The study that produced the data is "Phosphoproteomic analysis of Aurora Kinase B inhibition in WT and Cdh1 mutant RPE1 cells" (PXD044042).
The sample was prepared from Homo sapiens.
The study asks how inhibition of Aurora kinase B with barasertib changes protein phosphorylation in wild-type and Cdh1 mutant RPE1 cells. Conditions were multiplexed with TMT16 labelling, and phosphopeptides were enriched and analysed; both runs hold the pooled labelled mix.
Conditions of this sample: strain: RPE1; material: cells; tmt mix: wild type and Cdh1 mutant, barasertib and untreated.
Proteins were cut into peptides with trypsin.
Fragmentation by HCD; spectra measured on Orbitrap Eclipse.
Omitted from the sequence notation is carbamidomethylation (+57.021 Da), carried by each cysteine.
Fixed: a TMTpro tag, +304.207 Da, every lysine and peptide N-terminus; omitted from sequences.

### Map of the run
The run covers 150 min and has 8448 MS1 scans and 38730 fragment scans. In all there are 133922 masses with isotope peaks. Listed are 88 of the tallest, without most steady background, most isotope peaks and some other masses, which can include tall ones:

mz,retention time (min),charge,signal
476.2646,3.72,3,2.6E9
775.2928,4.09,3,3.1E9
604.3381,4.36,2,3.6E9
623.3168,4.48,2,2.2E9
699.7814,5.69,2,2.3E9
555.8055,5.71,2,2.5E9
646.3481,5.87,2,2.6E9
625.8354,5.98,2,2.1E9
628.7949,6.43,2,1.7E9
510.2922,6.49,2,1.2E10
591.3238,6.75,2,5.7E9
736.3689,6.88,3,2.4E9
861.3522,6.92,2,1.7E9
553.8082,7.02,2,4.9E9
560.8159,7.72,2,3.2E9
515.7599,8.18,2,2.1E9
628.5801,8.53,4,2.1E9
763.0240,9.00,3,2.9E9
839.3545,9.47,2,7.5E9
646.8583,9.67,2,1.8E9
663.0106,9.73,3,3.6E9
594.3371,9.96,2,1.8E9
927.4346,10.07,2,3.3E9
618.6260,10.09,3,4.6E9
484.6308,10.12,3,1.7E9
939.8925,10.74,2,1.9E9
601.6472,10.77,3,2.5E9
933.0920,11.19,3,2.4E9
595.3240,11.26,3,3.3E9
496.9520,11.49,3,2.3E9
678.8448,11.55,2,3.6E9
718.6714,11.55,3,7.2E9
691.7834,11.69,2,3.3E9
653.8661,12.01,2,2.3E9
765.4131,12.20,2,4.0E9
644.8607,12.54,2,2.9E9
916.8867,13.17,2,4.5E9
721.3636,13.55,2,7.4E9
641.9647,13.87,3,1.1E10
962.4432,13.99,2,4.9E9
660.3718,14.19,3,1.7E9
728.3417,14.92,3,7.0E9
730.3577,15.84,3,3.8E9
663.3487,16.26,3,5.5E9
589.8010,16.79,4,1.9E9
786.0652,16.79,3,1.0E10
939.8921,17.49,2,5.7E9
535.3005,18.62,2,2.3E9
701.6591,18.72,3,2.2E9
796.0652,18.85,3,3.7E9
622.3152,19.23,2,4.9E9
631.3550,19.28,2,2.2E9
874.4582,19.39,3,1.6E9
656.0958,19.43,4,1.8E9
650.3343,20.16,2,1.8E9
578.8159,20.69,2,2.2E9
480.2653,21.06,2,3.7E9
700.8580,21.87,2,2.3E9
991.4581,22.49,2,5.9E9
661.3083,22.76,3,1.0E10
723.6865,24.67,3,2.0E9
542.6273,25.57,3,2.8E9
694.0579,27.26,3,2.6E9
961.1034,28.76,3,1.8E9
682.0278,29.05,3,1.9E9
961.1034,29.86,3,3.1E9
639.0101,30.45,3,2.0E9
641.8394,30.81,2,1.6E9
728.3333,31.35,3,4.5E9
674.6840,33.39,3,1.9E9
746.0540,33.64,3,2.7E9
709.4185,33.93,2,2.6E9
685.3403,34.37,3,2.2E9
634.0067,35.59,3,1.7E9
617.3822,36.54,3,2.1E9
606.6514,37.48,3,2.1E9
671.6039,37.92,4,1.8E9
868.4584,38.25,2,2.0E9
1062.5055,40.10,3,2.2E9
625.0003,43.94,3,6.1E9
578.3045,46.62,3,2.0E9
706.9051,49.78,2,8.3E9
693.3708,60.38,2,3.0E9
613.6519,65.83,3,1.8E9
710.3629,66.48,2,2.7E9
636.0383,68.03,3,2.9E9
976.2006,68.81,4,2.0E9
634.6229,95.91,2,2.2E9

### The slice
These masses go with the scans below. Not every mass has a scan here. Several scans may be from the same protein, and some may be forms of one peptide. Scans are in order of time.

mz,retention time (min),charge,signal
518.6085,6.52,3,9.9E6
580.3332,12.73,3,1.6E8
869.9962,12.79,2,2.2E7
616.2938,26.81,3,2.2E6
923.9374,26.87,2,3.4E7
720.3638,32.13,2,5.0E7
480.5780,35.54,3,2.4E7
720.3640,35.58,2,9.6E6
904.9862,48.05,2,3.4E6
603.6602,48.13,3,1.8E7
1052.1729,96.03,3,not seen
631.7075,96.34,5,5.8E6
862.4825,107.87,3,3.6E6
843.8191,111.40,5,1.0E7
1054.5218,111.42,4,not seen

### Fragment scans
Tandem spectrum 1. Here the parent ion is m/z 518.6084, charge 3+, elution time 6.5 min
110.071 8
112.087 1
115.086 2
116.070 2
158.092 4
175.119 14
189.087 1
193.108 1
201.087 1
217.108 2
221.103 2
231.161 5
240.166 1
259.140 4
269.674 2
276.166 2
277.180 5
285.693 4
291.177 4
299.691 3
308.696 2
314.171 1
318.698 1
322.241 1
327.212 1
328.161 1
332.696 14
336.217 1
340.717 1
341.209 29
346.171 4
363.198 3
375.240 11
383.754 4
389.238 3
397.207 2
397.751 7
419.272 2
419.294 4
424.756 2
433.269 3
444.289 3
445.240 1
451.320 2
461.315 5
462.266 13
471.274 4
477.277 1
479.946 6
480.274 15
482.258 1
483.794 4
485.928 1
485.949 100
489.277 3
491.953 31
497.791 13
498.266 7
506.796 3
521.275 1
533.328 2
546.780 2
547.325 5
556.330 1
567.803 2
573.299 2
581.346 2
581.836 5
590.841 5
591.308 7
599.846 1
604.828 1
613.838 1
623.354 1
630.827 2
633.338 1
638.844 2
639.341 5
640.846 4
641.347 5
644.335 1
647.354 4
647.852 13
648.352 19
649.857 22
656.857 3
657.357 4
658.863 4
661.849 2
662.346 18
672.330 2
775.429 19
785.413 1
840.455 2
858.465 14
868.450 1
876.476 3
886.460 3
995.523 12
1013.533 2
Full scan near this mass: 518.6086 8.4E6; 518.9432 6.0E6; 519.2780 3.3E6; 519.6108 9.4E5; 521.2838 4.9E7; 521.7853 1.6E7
Putative peptide: RHT[+79.9663]LAEVSTR
Match probability: 99%
Protein: Serine/threonine-protein kinase SIK1 (SIK1, P57059)
Ions assigned:
mz,ion
110.071,imm. H
112.087,imm. R-NH3
158.092,y1-NH3
175.119,y1
189.087,int(ST)
201.087,int(AE)
231.161,b1 2+
259.140,y2-NH3
276.166,y2
291.177,b2-NH3 2+
299.691,b2 2+
314.171,int(LAE)
341.209,b3-H3PO4 2+
346.171,y3-NH3
363.198,y3
397.751,b4-H3PO4 2+
433.269,b5-H3PO4 2+
445.240,y4-NH3
461.315,b1
462.266,y4
482.258,b5 2+
485.949,parent-H3PO4 3+
497.791,b6-H3PO4 2+
498.266,y9-H3PO4 2+
546.780,b6 2+
547.325,b7-H3PO4 2+
573.299,y5-H2O
581.346,b2-NH3
590.841,b8-H3PO4 2+
591.308,y5
630.827,b8-H2O 2+
644.335,y6-H2O
662.346,y6
775.429,y7
858.465,y8-H3PO4
995.523,y9-H3PO4

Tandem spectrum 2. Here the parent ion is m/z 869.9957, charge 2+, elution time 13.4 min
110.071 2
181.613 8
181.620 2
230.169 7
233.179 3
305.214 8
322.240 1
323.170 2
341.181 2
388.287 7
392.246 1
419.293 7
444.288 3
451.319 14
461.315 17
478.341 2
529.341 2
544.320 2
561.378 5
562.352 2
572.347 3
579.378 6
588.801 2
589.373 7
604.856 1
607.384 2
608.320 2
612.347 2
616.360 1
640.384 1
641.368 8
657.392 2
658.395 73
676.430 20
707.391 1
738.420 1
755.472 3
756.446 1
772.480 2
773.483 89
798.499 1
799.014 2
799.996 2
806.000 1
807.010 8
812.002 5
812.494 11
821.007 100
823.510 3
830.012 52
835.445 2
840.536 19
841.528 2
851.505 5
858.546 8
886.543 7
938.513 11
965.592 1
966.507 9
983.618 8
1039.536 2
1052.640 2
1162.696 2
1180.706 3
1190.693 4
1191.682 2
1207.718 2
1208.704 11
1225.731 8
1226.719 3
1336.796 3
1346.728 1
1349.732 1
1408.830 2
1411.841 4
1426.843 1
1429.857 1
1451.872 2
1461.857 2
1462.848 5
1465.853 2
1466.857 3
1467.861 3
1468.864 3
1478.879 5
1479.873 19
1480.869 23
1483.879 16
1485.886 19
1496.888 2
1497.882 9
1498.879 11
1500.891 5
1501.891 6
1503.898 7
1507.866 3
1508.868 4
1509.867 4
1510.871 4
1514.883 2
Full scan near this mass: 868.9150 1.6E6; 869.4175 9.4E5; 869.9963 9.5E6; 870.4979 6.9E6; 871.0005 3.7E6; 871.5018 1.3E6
Putative peptide: RQS[+79.9663]PLPPQK
Match probability: 99%
Protein: Protein SET (SET, Q01105)
Ions assigned:
mz,ion
305.214,cleaved tag
323.170,int(PPQ)
451.319,y1
461.315,b1
561.378,a2
562.352,y2-NH3
572.347,b2-NH3
579.378,y2
589.373,b2
658.395,b3-H3PO4
676.430,y3
755.472,y4-H2O
773.483,y4
821.007,parent-H3PO4 2+
938.513,a5
965.592,b6-H3PO4
966.507,b5
983.618,y6
1052.640,y7-H3PO4
1180.706,y8-H3PO4
1190.693,b8-H3PO4

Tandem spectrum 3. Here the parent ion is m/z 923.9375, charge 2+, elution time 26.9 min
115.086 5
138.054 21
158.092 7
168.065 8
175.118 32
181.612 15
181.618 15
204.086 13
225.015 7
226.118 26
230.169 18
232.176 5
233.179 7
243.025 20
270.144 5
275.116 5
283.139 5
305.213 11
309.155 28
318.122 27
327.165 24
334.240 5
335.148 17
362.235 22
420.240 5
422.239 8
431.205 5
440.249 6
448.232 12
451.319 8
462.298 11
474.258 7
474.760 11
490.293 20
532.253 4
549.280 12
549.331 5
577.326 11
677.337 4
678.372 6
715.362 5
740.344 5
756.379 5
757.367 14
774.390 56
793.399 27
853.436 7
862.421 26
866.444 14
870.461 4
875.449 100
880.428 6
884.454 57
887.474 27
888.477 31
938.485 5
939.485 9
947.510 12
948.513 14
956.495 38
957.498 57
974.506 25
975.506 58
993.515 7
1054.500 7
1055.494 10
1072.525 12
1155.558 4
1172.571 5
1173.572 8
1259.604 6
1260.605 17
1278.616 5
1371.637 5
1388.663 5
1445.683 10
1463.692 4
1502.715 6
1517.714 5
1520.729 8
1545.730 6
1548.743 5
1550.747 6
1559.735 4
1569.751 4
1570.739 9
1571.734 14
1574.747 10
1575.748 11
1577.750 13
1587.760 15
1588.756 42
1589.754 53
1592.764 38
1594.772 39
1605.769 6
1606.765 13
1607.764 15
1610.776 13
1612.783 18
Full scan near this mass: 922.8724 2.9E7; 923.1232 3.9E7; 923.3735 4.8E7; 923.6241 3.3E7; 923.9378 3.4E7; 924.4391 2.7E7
Putative peptide: GQSTDS[+79.9663]LPQTICR
Match probability: 99%
Protein: FERM domain-containing protein 6 (FRMD6, Q96NE9)
Ions assigned:
mz,ion
158.092,y1-NH3
175.118,y1
305.213,cleaved tag
309.155,int(PQT-H2O)
318.122,y2-NH3
327.165,int(PQT)
334.240,a1
335.148,y2
362.235,b1
431.205,y3-NH3
440.249,int(LPQT)
448.232,y3
462.298,a2
490.293,b2
532.253,y4-NH3
549.280,y4
549.331,a3
577.326,b3
677.337,y5
678.372,b4
756.379,y6-H2O
757.367,y6-NH3
774.390,y6
793.399,b5
862.421,b6-H3PO4
887.474,y7
956.495,y8-H3PO4
975.506,b7-H3PO4
1172.571,y10-H3PO4
1259.604,y11-H3PO4

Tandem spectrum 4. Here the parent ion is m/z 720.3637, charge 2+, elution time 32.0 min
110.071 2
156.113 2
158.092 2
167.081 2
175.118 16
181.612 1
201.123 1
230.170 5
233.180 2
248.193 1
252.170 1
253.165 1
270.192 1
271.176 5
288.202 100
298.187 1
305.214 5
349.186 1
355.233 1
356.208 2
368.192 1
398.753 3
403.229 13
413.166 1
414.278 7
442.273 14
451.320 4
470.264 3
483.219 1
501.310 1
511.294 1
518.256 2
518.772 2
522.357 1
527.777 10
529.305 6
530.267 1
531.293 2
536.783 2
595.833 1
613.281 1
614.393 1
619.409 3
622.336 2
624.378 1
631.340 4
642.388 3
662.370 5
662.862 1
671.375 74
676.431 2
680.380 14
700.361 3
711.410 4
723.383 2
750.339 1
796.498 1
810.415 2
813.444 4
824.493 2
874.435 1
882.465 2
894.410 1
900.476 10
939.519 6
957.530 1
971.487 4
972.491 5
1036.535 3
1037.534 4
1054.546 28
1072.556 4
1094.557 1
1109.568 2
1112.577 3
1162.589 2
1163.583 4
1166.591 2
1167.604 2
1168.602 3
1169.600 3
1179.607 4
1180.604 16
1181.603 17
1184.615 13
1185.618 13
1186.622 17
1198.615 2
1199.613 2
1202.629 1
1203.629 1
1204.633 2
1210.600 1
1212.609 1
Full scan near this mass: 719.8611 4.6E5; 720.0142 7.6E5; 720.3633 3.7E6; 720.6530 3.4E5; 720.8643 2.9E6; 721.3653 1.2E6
Putative peptide: HSLS[+79.9663]LDDIR
Match probability: 99%
Protein: FERM domain-containing protein 6 (FRMD6, Q96NE9)
Ions assigned:
mz,ion
110.071,imm. H
158.092,y1-NH3
175.118,y1
201.123,int(SL)
270.192,y2-H2O
271.176,y2-NH3
288.202,y2
305.214,cleaved tag
356.208,b4-H3PO4 2+
403.229,y3
414.278,a1
442.273,b1
470.264,b6-H3PO4 2+
501.310,a2
511.294,b2-H2O
518.256,y4
527.777,b7-H3PO4 2+
529.305,b2
614.393,a3
624.378,b3-H2O
631.340,y5
642.388,b3
671.375,parent-H3PO4 2+
700.361,y6-H3PO4
711.410,b4-H3PO4
813.444,y7-H3PO4
824.493,b5-H3PO4
900.476,y8-H3PO4
939.519,b6-H3PO4
1054.546,b7-H3PO4

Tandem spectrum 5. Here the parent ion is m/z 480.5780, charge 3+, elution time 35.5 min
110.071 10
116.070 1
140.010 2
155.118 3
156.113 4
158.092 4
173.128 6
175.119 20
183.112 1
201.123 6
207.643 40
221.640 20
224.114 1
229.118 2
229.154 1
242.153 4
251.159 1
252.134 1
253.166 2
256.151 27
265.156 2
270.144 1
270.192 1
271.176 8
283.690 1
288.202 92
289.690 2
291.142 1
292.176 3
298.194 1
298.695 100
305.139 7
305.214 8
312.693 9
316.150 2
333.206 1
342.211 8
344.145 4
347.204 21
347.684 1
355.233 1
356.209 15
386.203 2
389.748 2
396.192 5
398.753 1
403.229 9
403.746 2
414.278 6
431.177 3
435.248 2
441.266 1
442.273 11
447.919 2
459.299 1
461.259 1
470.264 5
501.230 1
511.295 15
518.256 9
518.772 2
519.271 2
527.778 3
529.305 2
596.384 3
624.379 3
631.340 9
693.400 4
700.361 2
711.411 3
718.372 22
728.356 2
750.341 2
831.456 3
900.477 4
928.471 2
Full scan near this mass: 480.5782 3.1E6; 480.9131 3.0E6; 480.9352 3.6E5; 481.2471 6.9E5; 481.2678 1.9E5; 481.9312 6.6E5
Same neutral mass as scan 4, at another charge, but 4 min later. A modification may sit on another residue here, which would move the fragments between the two sites. Recurring here: scan 4's b1, y1, y2, y3, y4 and y5.
Putative peptide: HS[+79.9663]LSLDDIR
Match probability: 99%
Protein: FERM domain-containing protein 6 (FRMD6, Q96NE9)
Ions assigned:
mz,ion
110.071,imm. H
158.092,y1-NH3
173.128,int(LS-CO)
175.119,y1
183.112,int(LS-H2O)
201.123,int(LS)
221.640,b1 2+
229.118,int(LD)
256.151,b2-H3PO4 2+
270.192,y2-H2O
271.176,y2-NH3
288.202,y2
305.139,b2 2+
305.214,cleaved tag
312.693,b3-H3PO4 2+
316.150,int(SLD)
344.145,int(LDD)
356.209,b4-H3PO4 2+
386.203,y3-NH3
396.192,b4-H2O 2+
403.229,y3
414.278,a1
431.177,int(SLDD)
442.273,b1
447.919,parent-H3PO4 3+
470.264,b6-H3PO4 2+
501.230,y4-NH3
511.295,b2-H3PO4
518.256,y4
527.778,b7-H3PO4 2+
624.379,b3-H3PO4
631.340,y5
700.361,y6-H2O
711.411,b4-H3PO4
718.372,y6
831.456,y7
900.477,y8-H3PO4

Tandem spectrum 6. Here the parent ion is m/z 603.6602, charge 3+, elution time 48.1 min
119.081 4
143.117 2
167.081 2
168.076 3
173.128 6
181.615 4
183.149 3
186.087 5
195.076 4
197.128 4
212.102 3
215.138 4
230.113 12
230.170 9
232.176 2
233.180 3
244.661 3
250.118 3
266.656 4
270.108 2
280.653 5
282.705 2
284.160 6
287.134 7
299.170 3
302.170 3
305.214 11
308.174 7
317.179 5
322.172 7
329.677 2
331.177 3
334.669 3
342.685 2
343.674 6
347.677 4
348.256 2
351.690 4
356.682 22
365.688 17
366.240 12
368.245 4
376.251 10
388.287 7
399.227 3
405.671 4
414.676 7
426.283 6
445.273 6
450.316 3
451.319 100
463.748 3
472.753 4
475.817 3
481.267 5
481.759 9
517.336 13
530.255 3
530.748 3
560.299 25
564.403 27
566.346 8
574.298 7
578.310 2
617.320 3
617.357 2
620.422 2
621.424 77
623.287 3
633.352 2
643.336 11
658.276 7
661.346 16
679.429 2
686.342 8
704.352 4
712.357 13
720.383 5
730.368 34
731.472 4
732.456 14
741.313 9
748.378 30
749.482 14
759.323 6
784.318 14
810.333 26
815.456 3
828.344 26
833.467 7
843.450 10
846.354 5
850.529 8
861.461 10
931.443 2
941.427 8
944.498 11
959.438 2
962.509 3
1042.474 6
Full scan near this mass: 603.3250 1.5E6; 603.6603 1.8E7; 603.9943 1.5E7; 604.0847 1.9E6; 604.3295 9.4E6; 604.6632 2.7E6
Putative peptide: AS[+79.9663]DTSLTQGLK
Match probability: 99%
Protein: Serine/threonine-protein kinase SIK1 (SIK1, P57059)
Ions assigned:
mz,ion
186.087,int(QG)
197.128,int(LT-H2O)
212.102,int(TQ-H2O)
215.138,int(LT)
230.113,int(TQ)
282.705,y2 2+
284.160,int(TSL-H2O)
287.134,int(TQG)
299.170,int(QGL)
302.170,int(TSL)
305.214,cleaved tag
348.256,a1
376.251,b1
445.273,b2-H3PO4
451.319,y1
560.299,b3-H3PO4
564.403,y2
621.424,y3
658.276,b3
661.346,b4-H3PO4
731.472,y4-H2O
732.456,y4-NH3
741.313,b4-H2O
748.378,b5-H3PO4
749.482,y4
759.323,b4
828.344,b5-H2O
846.354,b5
850.529,y5
861.461,b6-H3PO4
931.443,a6
941.427,b6-H2O
959.438,b6
962.509,b7-H3PO4
1042.474,b7-H2O

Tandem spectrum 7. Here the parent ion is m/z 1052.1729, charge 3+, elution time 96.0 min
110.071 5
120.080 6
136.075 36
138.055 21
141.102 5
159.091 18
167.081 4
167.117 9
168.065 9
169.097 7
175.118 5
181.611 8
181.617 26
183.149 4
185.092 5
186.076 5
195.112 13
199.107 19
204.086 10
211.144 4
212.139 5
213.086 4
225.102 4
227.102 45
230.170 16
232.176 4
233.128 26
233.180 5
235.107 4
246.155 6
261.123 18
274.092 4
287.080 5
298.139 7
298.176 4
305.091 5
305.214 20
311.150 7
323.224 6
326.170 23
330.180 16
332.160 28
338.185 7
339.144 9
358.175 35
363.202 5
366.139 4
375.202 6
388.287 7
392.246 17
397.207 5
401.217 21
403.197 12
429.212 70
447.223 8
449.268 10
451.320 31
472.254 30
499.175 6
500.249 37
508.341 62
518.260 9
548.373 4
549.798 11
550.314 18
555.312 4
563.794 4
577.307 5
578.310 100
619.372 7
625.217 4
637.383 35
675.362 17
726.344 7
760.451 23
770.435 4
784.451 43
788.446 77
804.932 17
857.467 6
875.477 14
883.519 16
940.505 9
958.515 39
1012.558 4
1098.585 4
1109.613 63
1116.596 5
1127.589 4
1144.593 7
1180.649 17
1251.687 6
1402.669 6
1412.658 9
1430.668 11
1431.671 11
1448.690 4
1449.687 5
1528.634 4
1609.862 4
Putative peptide: SGEPLST[+79.9663]WCGSPPYAAPEVFEGK
Match probability: 70%
Runners-up: SGEPLSTWCGS[+79.9663]PPYAAPEVFEGK, probability 25%
Positional isomers that this scan does not fully resolve.
Protein: Serine/threonine-protein kinase SIK1 (SIK1, P57059)
Ions assigned for the leading candidate:
mz,ion
120.080,imm. F
136.075,imm. Y
141.102,int(AP-CO)
159.091,imm. W
167.081,int(SP-H2O)
167.117,int(PP-CO)
169.097,int(AP)
183.149,int(PL-CO)
185.092,int(SP)
195.112,int(PP)
199.107,int(EP-CO)
211.144,int(PL)
227.102,int(EP)
233.128,int(PY-CO)
235.107,int(YA)
261.123,int(PY)
287.080,int(CGS-H2O)
298.139,int(APE)
298.176,int(PLS)
305.091,int(CGS)
305.214,cleaved tag
326.170,int(PEV)
332.160,int(PYA)
358.175,int(PPY)
392.246,b1
397.207,int(GEPL)
403.197,int(PYAA)
429.212,int(PPYA)
449.268,b2
451.320,y1
500.249,int(PPYAA)
508.341,y2
550.314,a3
555.312,y7 2+
578.310,b3
619.372,y3-H2O
637.383,y3
675.362,b4
760.451,a5
770.435,b5-H2O
784.451,y4
788.446,b5
804.932,y12 2+
857.467,b6-H2O
875.477,b6
883.519,y5
958.515,b7-H3PO4
1012.558,y6
1109.613,y7
1144.593,b8-H3PO4
1180.649,y8
1251.687,y9
1448.690,b11-H3PO4
1449.687,b11-H3PO4 iso1
1528.634,b11-H2O

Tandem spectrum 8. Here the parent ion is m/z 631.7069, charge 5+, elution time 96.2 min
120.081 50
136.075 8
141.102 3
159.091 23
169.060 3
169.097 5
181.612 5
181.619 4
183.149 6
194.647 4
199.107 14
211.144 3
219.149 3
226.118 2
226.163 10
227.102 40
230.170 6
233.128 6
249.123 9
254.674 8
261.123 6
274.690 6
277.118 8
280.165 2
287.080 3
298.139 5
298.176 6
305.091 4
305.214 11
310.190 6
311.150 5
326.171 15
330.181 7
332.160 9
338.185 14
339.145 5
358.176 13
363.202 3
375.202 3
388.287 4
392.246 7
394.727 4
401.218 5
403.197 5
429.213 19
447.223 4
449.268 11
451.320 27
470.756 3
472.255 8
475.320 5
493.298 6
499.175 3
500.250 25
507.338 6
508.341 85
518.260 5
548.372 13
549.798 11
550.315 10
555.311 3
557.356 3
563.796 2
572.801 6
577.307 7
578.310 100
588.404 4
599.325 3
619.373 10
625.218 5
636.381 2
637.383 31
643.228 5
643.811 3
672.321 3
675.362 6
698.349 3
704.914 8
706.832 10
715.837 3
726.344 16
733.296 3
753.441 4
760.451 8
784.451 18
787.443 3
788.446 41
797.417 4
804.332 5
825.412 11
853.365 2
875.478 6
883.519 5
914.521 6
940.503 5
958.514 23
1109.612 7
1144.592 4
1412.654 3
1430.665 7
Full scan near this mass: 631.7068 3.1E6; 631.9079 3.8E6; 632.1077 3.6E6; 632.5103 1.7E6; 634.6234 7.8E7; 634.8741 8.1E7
Putative peptide: SGEPLST[+79.9663]WCGSPPYAAPEVFEGK
Match probability: 70%
Runners-up: SGEPLSTWCGS[+79.9663]PPYAAPEVFEGK, probability 20%
Positional isomers that this scan does not fully resolve.
Protein: Serine/threonine-protein kinase SIK1 (SIK1, P57059)
Ions assigned for the leading candidate:
mz,ion
120.081,imm. F
136.075,imm. Y
141.102,int(AP-CO)
159.091,imm. W
169.097,int(AP)
183.149,int(PL-CO)
199.107,int(EP-CO)
211.144,int(PL)
226.163,y1 2+
227.102,int(EP)
233.128,int(PY-CO)
249.123,int(FE-CO)
254.674,y2 2+
261.123,int(PY)
277.118,int(FE)
280.165,int(PLS-H2O)
287.080,int(CGS-H2O)
298.139,int(APE)
298.176,int(PLS)
305.091,int(CGS)
305.214,cleaved tag
310.190,y3-H2O 2+
326.171,int(PEV)
332.160,int(PYA)
358.176,int(PPY)
392.246,b1
403.197,int(PYAA)
429.213,int(PPYA)
449.268,b2
451.320,y1
500.250,int(PPYAA)
508.341,y2
550.315,a3
555.311,y7 2+
578.310,b3
619.373,y3-H2O
637.383,y3
675.362,b4
760.451,a5
784.451,y4
788.446,b5
875.478,b6
883.519,y5
958.514,b7-H3PO4
1109.612,y7
1144.592,b8-H3PO4

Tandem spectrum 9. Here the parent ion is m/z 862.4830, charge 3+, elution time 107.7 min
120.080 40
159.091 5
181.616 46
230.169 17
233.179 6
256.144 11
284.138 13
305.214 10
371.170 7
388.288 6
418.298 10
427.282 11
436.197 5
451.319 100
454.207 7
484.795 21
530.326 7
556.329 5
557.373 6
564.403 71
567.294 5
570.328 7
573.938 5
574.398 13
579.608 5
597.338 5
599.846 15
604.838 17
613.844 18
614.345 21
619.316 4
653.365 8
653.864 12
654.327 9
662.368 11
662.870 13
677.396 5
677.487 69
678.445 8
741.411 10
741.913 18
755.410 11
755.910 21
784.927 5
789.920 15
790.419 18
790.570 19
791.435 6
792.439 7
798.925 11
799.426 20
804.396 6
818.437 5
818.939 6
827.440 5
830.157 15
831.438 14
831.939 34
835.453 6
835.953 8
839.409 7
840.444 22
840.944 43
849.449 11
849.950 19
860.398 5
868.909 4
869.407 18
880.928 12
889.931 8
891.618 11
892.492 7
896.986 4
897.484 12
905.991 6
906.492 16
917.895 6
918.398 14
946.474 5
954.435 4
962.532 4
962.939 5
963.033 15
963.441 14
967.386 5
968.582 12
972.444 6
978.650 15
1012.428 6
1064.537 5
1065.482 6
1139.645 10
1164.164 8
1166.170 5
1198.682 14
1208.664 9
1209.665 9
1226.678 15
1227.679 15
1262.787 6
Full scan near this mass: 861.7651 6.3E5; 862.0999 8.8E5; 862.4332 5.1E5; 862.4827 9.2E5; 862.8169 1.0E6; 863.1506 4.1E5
Putative peptide: IRPLS[+79.9663]DGNSPWSTILIK
Match probability: 99%
Protein: Mitogen-activated protein kinase kinase kinase 21 (MAP3K21, Q5TCX8)
Ions assigned:
mz,ion
159.091,imm. W
305.214,cleaved tag
371.170,int(SPW)
418.298,b1
427.282,b5-H3PO4 2+
451.319,y1
484.795,b6-H3PO4 2+
557.373,b2-NH3
564.403,y2
570.328,b8-H3PO4 2+
574.398,b2
613.844,b9-H3PO4 2+
614.345,b9-H3PO4 2+ iso1
619.316,b8 2+
662.368,b10-H3PO4 2+
662.870,b10-H3PO4 2+ iso1
677.487,y3
755.410,b11-H3PO4 2+
790.570,y4
798.925,b12-H3PO4 2+
799.426,b12-H3PO4 2+ iso1
804.396,b11 2+
849.449,b13-H3PO4 2+
849.950,b13-H3PO4 2+ iso1
889.931,b13-NH3 2+
891.618,y5
905.991,b14-H3PO4 2+
946.474,b14-NH3 2+
962.532,b15-H3PO4 2+
968.582,b6-H3PO4
978.650,y6
1139.645,b8-H3PO4
1226.678,b9-H3PO4
1227.679,b9-H3PO4 iso1

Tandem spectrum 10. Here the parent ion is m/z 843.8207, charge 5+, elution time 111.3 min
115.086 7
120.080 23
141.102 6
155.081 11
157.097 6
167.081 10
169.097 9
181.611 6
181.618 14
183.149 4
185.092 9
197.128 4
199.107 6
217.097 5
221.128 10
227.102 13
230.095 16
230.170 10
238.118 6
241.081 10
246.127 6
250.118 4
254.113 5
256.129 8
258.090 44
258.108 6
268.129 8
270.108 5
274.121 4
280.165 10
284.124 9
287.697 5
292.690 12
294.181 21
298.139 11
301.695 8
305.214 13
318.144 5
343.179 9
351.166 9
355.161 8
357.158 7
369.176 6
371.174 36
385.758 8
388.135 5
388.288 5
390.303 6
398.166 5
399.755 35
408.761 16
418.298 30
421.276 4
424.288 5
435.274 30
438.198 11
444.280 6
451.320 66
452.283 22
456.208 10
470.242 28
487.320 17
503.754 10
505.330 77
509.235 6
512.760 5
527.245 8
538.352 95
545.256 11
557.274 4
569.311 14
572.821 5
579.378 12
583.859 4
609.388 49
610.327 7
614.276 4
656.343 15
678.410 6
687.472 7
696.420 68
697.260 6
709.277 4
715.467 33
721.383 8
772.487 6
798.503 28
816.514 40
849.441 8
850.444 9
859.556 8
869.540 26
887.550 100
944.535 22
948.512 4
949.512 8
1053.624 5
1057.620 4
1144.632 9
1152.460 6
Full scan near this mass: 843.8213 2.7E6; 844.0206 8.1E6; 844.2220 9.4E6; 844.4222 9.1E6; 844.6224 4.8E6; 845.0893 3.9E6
Putative peptide: LSPLTAPCIVVS[+79.9663]PSTTASPAEGTSSDSCLTFSASK
Match probability: 40%
Runners-up: LSPLTAPCIVVSPSTTAS[+79.9663]PAEGTSSDSCLTFSASK, probability 25%; LSPLTAPCIVVSPS[+79.9663]TTASPAEGTSSDSCLTFSASK, probability 5%
Positional isomers that this scan does not fully resolve.
Protein: Serine/threonine-protein kinase SIK1 (SIK1, P57059), if the peptide is right
Ions assigned for the leading candidate:
mz,ion
120.080,imm. F
141.102,int(AP-CO)
157.097,int(SP-CO)
167.081,int(SP-H2O)
169.097,int(AP)
185.092,int(SP)
230.095,int(PC-CO)
238.118,int(ASP-H2O)
246.127,int(CI-CO)
256.129,int(ASP)
258.090,int(PC)
258.108,int(AEG)
274.121,int(CI)
298.139,int(PAE)
305.214,cleaved tag
355.161,int(PAEG)
371.174,int(PCI)
390.303,a1
418.298,b1
451.320,y1
456.208,int(PAEGT)
470.242,int(PCIV)
487.320,b2-H2O
505.330,b2
538.352,y2
545.256,int(PSTTAS)
569.311,int(PCIVV)
609.388,y3
678.410,y4-H2O
687.472,a4
696.420,y4
715.467,b4
798.503,b5-H2O
816.514,b5
859.556,a6
869.540,b6-H2O
887.550,b6
944.535,y6
1057.620,y7
1144.632,b8

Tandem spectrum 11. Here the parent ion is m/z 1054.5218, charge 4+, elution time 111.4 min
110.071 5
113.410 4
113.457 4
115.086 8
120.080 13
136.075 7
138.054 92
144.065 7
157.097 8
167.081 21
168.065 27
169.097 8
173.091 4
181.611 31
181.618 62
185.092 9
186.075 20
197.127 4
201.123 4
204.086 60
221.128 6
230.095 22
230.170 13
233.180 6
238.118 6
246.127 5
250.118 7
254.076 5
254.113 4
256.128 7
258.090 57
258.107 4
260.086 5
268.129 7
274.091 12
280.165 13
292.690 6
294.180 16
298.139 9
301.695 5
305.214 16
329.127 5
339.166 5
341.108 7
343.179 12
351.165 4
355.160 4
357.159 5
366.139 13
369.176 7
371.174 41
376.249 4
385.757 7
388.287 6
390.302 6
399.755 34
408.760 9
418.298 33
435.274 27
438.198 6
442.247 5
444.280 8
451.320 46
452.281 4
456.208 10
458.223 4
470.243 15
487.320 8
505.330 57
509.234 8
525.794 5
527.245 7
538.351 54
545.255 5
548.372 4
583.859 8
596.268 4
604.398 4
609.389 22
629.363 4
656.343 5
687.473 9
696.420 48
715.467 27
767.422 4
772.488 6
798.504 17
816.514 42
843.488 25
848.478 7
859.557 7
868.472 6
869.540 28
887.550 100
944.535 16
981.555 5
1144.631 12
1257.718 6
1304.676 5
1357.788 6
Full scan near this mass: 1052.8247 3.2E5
Putative peptide: LSPLTAPCIVVS[+79.9663]PSTTASPAEGTSSDSCLTFSASK
Match probability: 40%
Runners-up: LSPLTAPCIVVSPSTTAS[+79.9663]PAEGTSSDSCLTFSASK, probability 25%; LSPLTAPCIVVSPS[+79.9663]TTASPAEGTSSDSCLTFSASK, probability 5%
Positional isomers that this scan does not fully resolve.
Protein: Serine/threonine-protein kinase SIK1 (SIK1, P57059), if the peptide is right
Ions assigned for the leading candidate:
mz,ion
120.080,imm. F
238.118,int(ASP-H2O)
256.128,int(ASP)
258.107,int(AEG)
298.139,int(PAE)
305.214,cleaved tag
329.127,int(APC)
355.160,int(PAEG)
366.139,int(VVS[+79.9663])
371.174,int(PCI)
390.302,a1
418.298,b1
451.320,y1
456.208,int(PAEGT)
458.223,int(PSTTA)
470.243,int(PCIV)
487.320,b2-H2O
505.330,b2
538.351,y2
545.255,int(PSTTAS)
609.389,y3
687.473,a4
696.420,y4
715.467,b4
798.504,b5-H2O
816.514,b5
843.488,y5
859.557,a6
869.540,b6-H2O
887.550,b6
944.535,y6
1144.631,b8
1257.718,b9
1304.676,y9

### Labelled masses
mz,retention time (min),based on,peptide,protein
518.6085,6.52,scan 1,RHT[+79.9663]LAEVSTR,SIK1
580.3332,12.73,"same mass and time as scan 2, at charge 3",RQS[+79.9663]PLPPQK,SET
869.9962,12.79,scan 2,RQS[+79.9663]PLPPQK,SET
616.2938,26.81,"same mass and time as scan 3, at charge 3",GQSTDS[+79.9663]LPQTICR,FRMD6
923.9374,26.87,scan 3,GQSTDS[+79.9663]LPQTICR,FRMD6
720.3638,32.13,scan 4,HSLS[+79.9663]LDDIR,FRMD6
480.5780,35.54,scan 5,HS[+79.9663]LSLDDIR,FRMD6
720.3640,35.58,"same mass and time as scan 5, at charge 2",HS[+79.9663]LSLDDIR,FRMD6
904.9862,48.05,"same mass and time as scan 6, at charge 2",AS[+79.9663]DTSLTQGLK,SIK1
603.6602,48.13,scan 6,AS[+79.9663]DTSLTQGLK,SIK1
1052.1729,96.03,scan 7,SGEPLST[+79.9663]WCGSPPYAAPEVFEGK (site uncertain),SIK1
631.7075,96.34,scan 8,SGEPLST[+79.9663]WCGSPPYAAPEVFEGK (site uncertain),SIK1
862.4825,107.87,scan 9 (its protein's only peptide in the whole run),IRPLS[+79.9663]DGNSPWSTILIK,MAP3K21 (rests on one peptide)
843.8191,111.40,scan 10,LSPLTAPCIVVS[+79.9663]PSTTASPAEGTSSDSCLTFSASK (only a guess),"SIK1, if the peptide is right"
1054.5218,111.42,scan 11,LSPLTAPCIVVS[+79.9663]PSTTASPAEGTSSDSCLTFSASK (only a guess),"SIK1, if the peptide is right"

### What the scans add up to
- Scans 1, 6, 7 and 8: 3 peptides of Serine/threonine-protein kinase SIK1 (SIK1, P57059). These scans cover residues 176-198, 471-480 and 574-584 of its 783 residues. Scans 10 and 11 may belong here too.
- Scans 3, 4 and 5: 2 peptides of FERM domain-containing protein 6 (FRMD6, Q96NE9). These scans cover residues 520-532 and 541-549 of its 622 residues.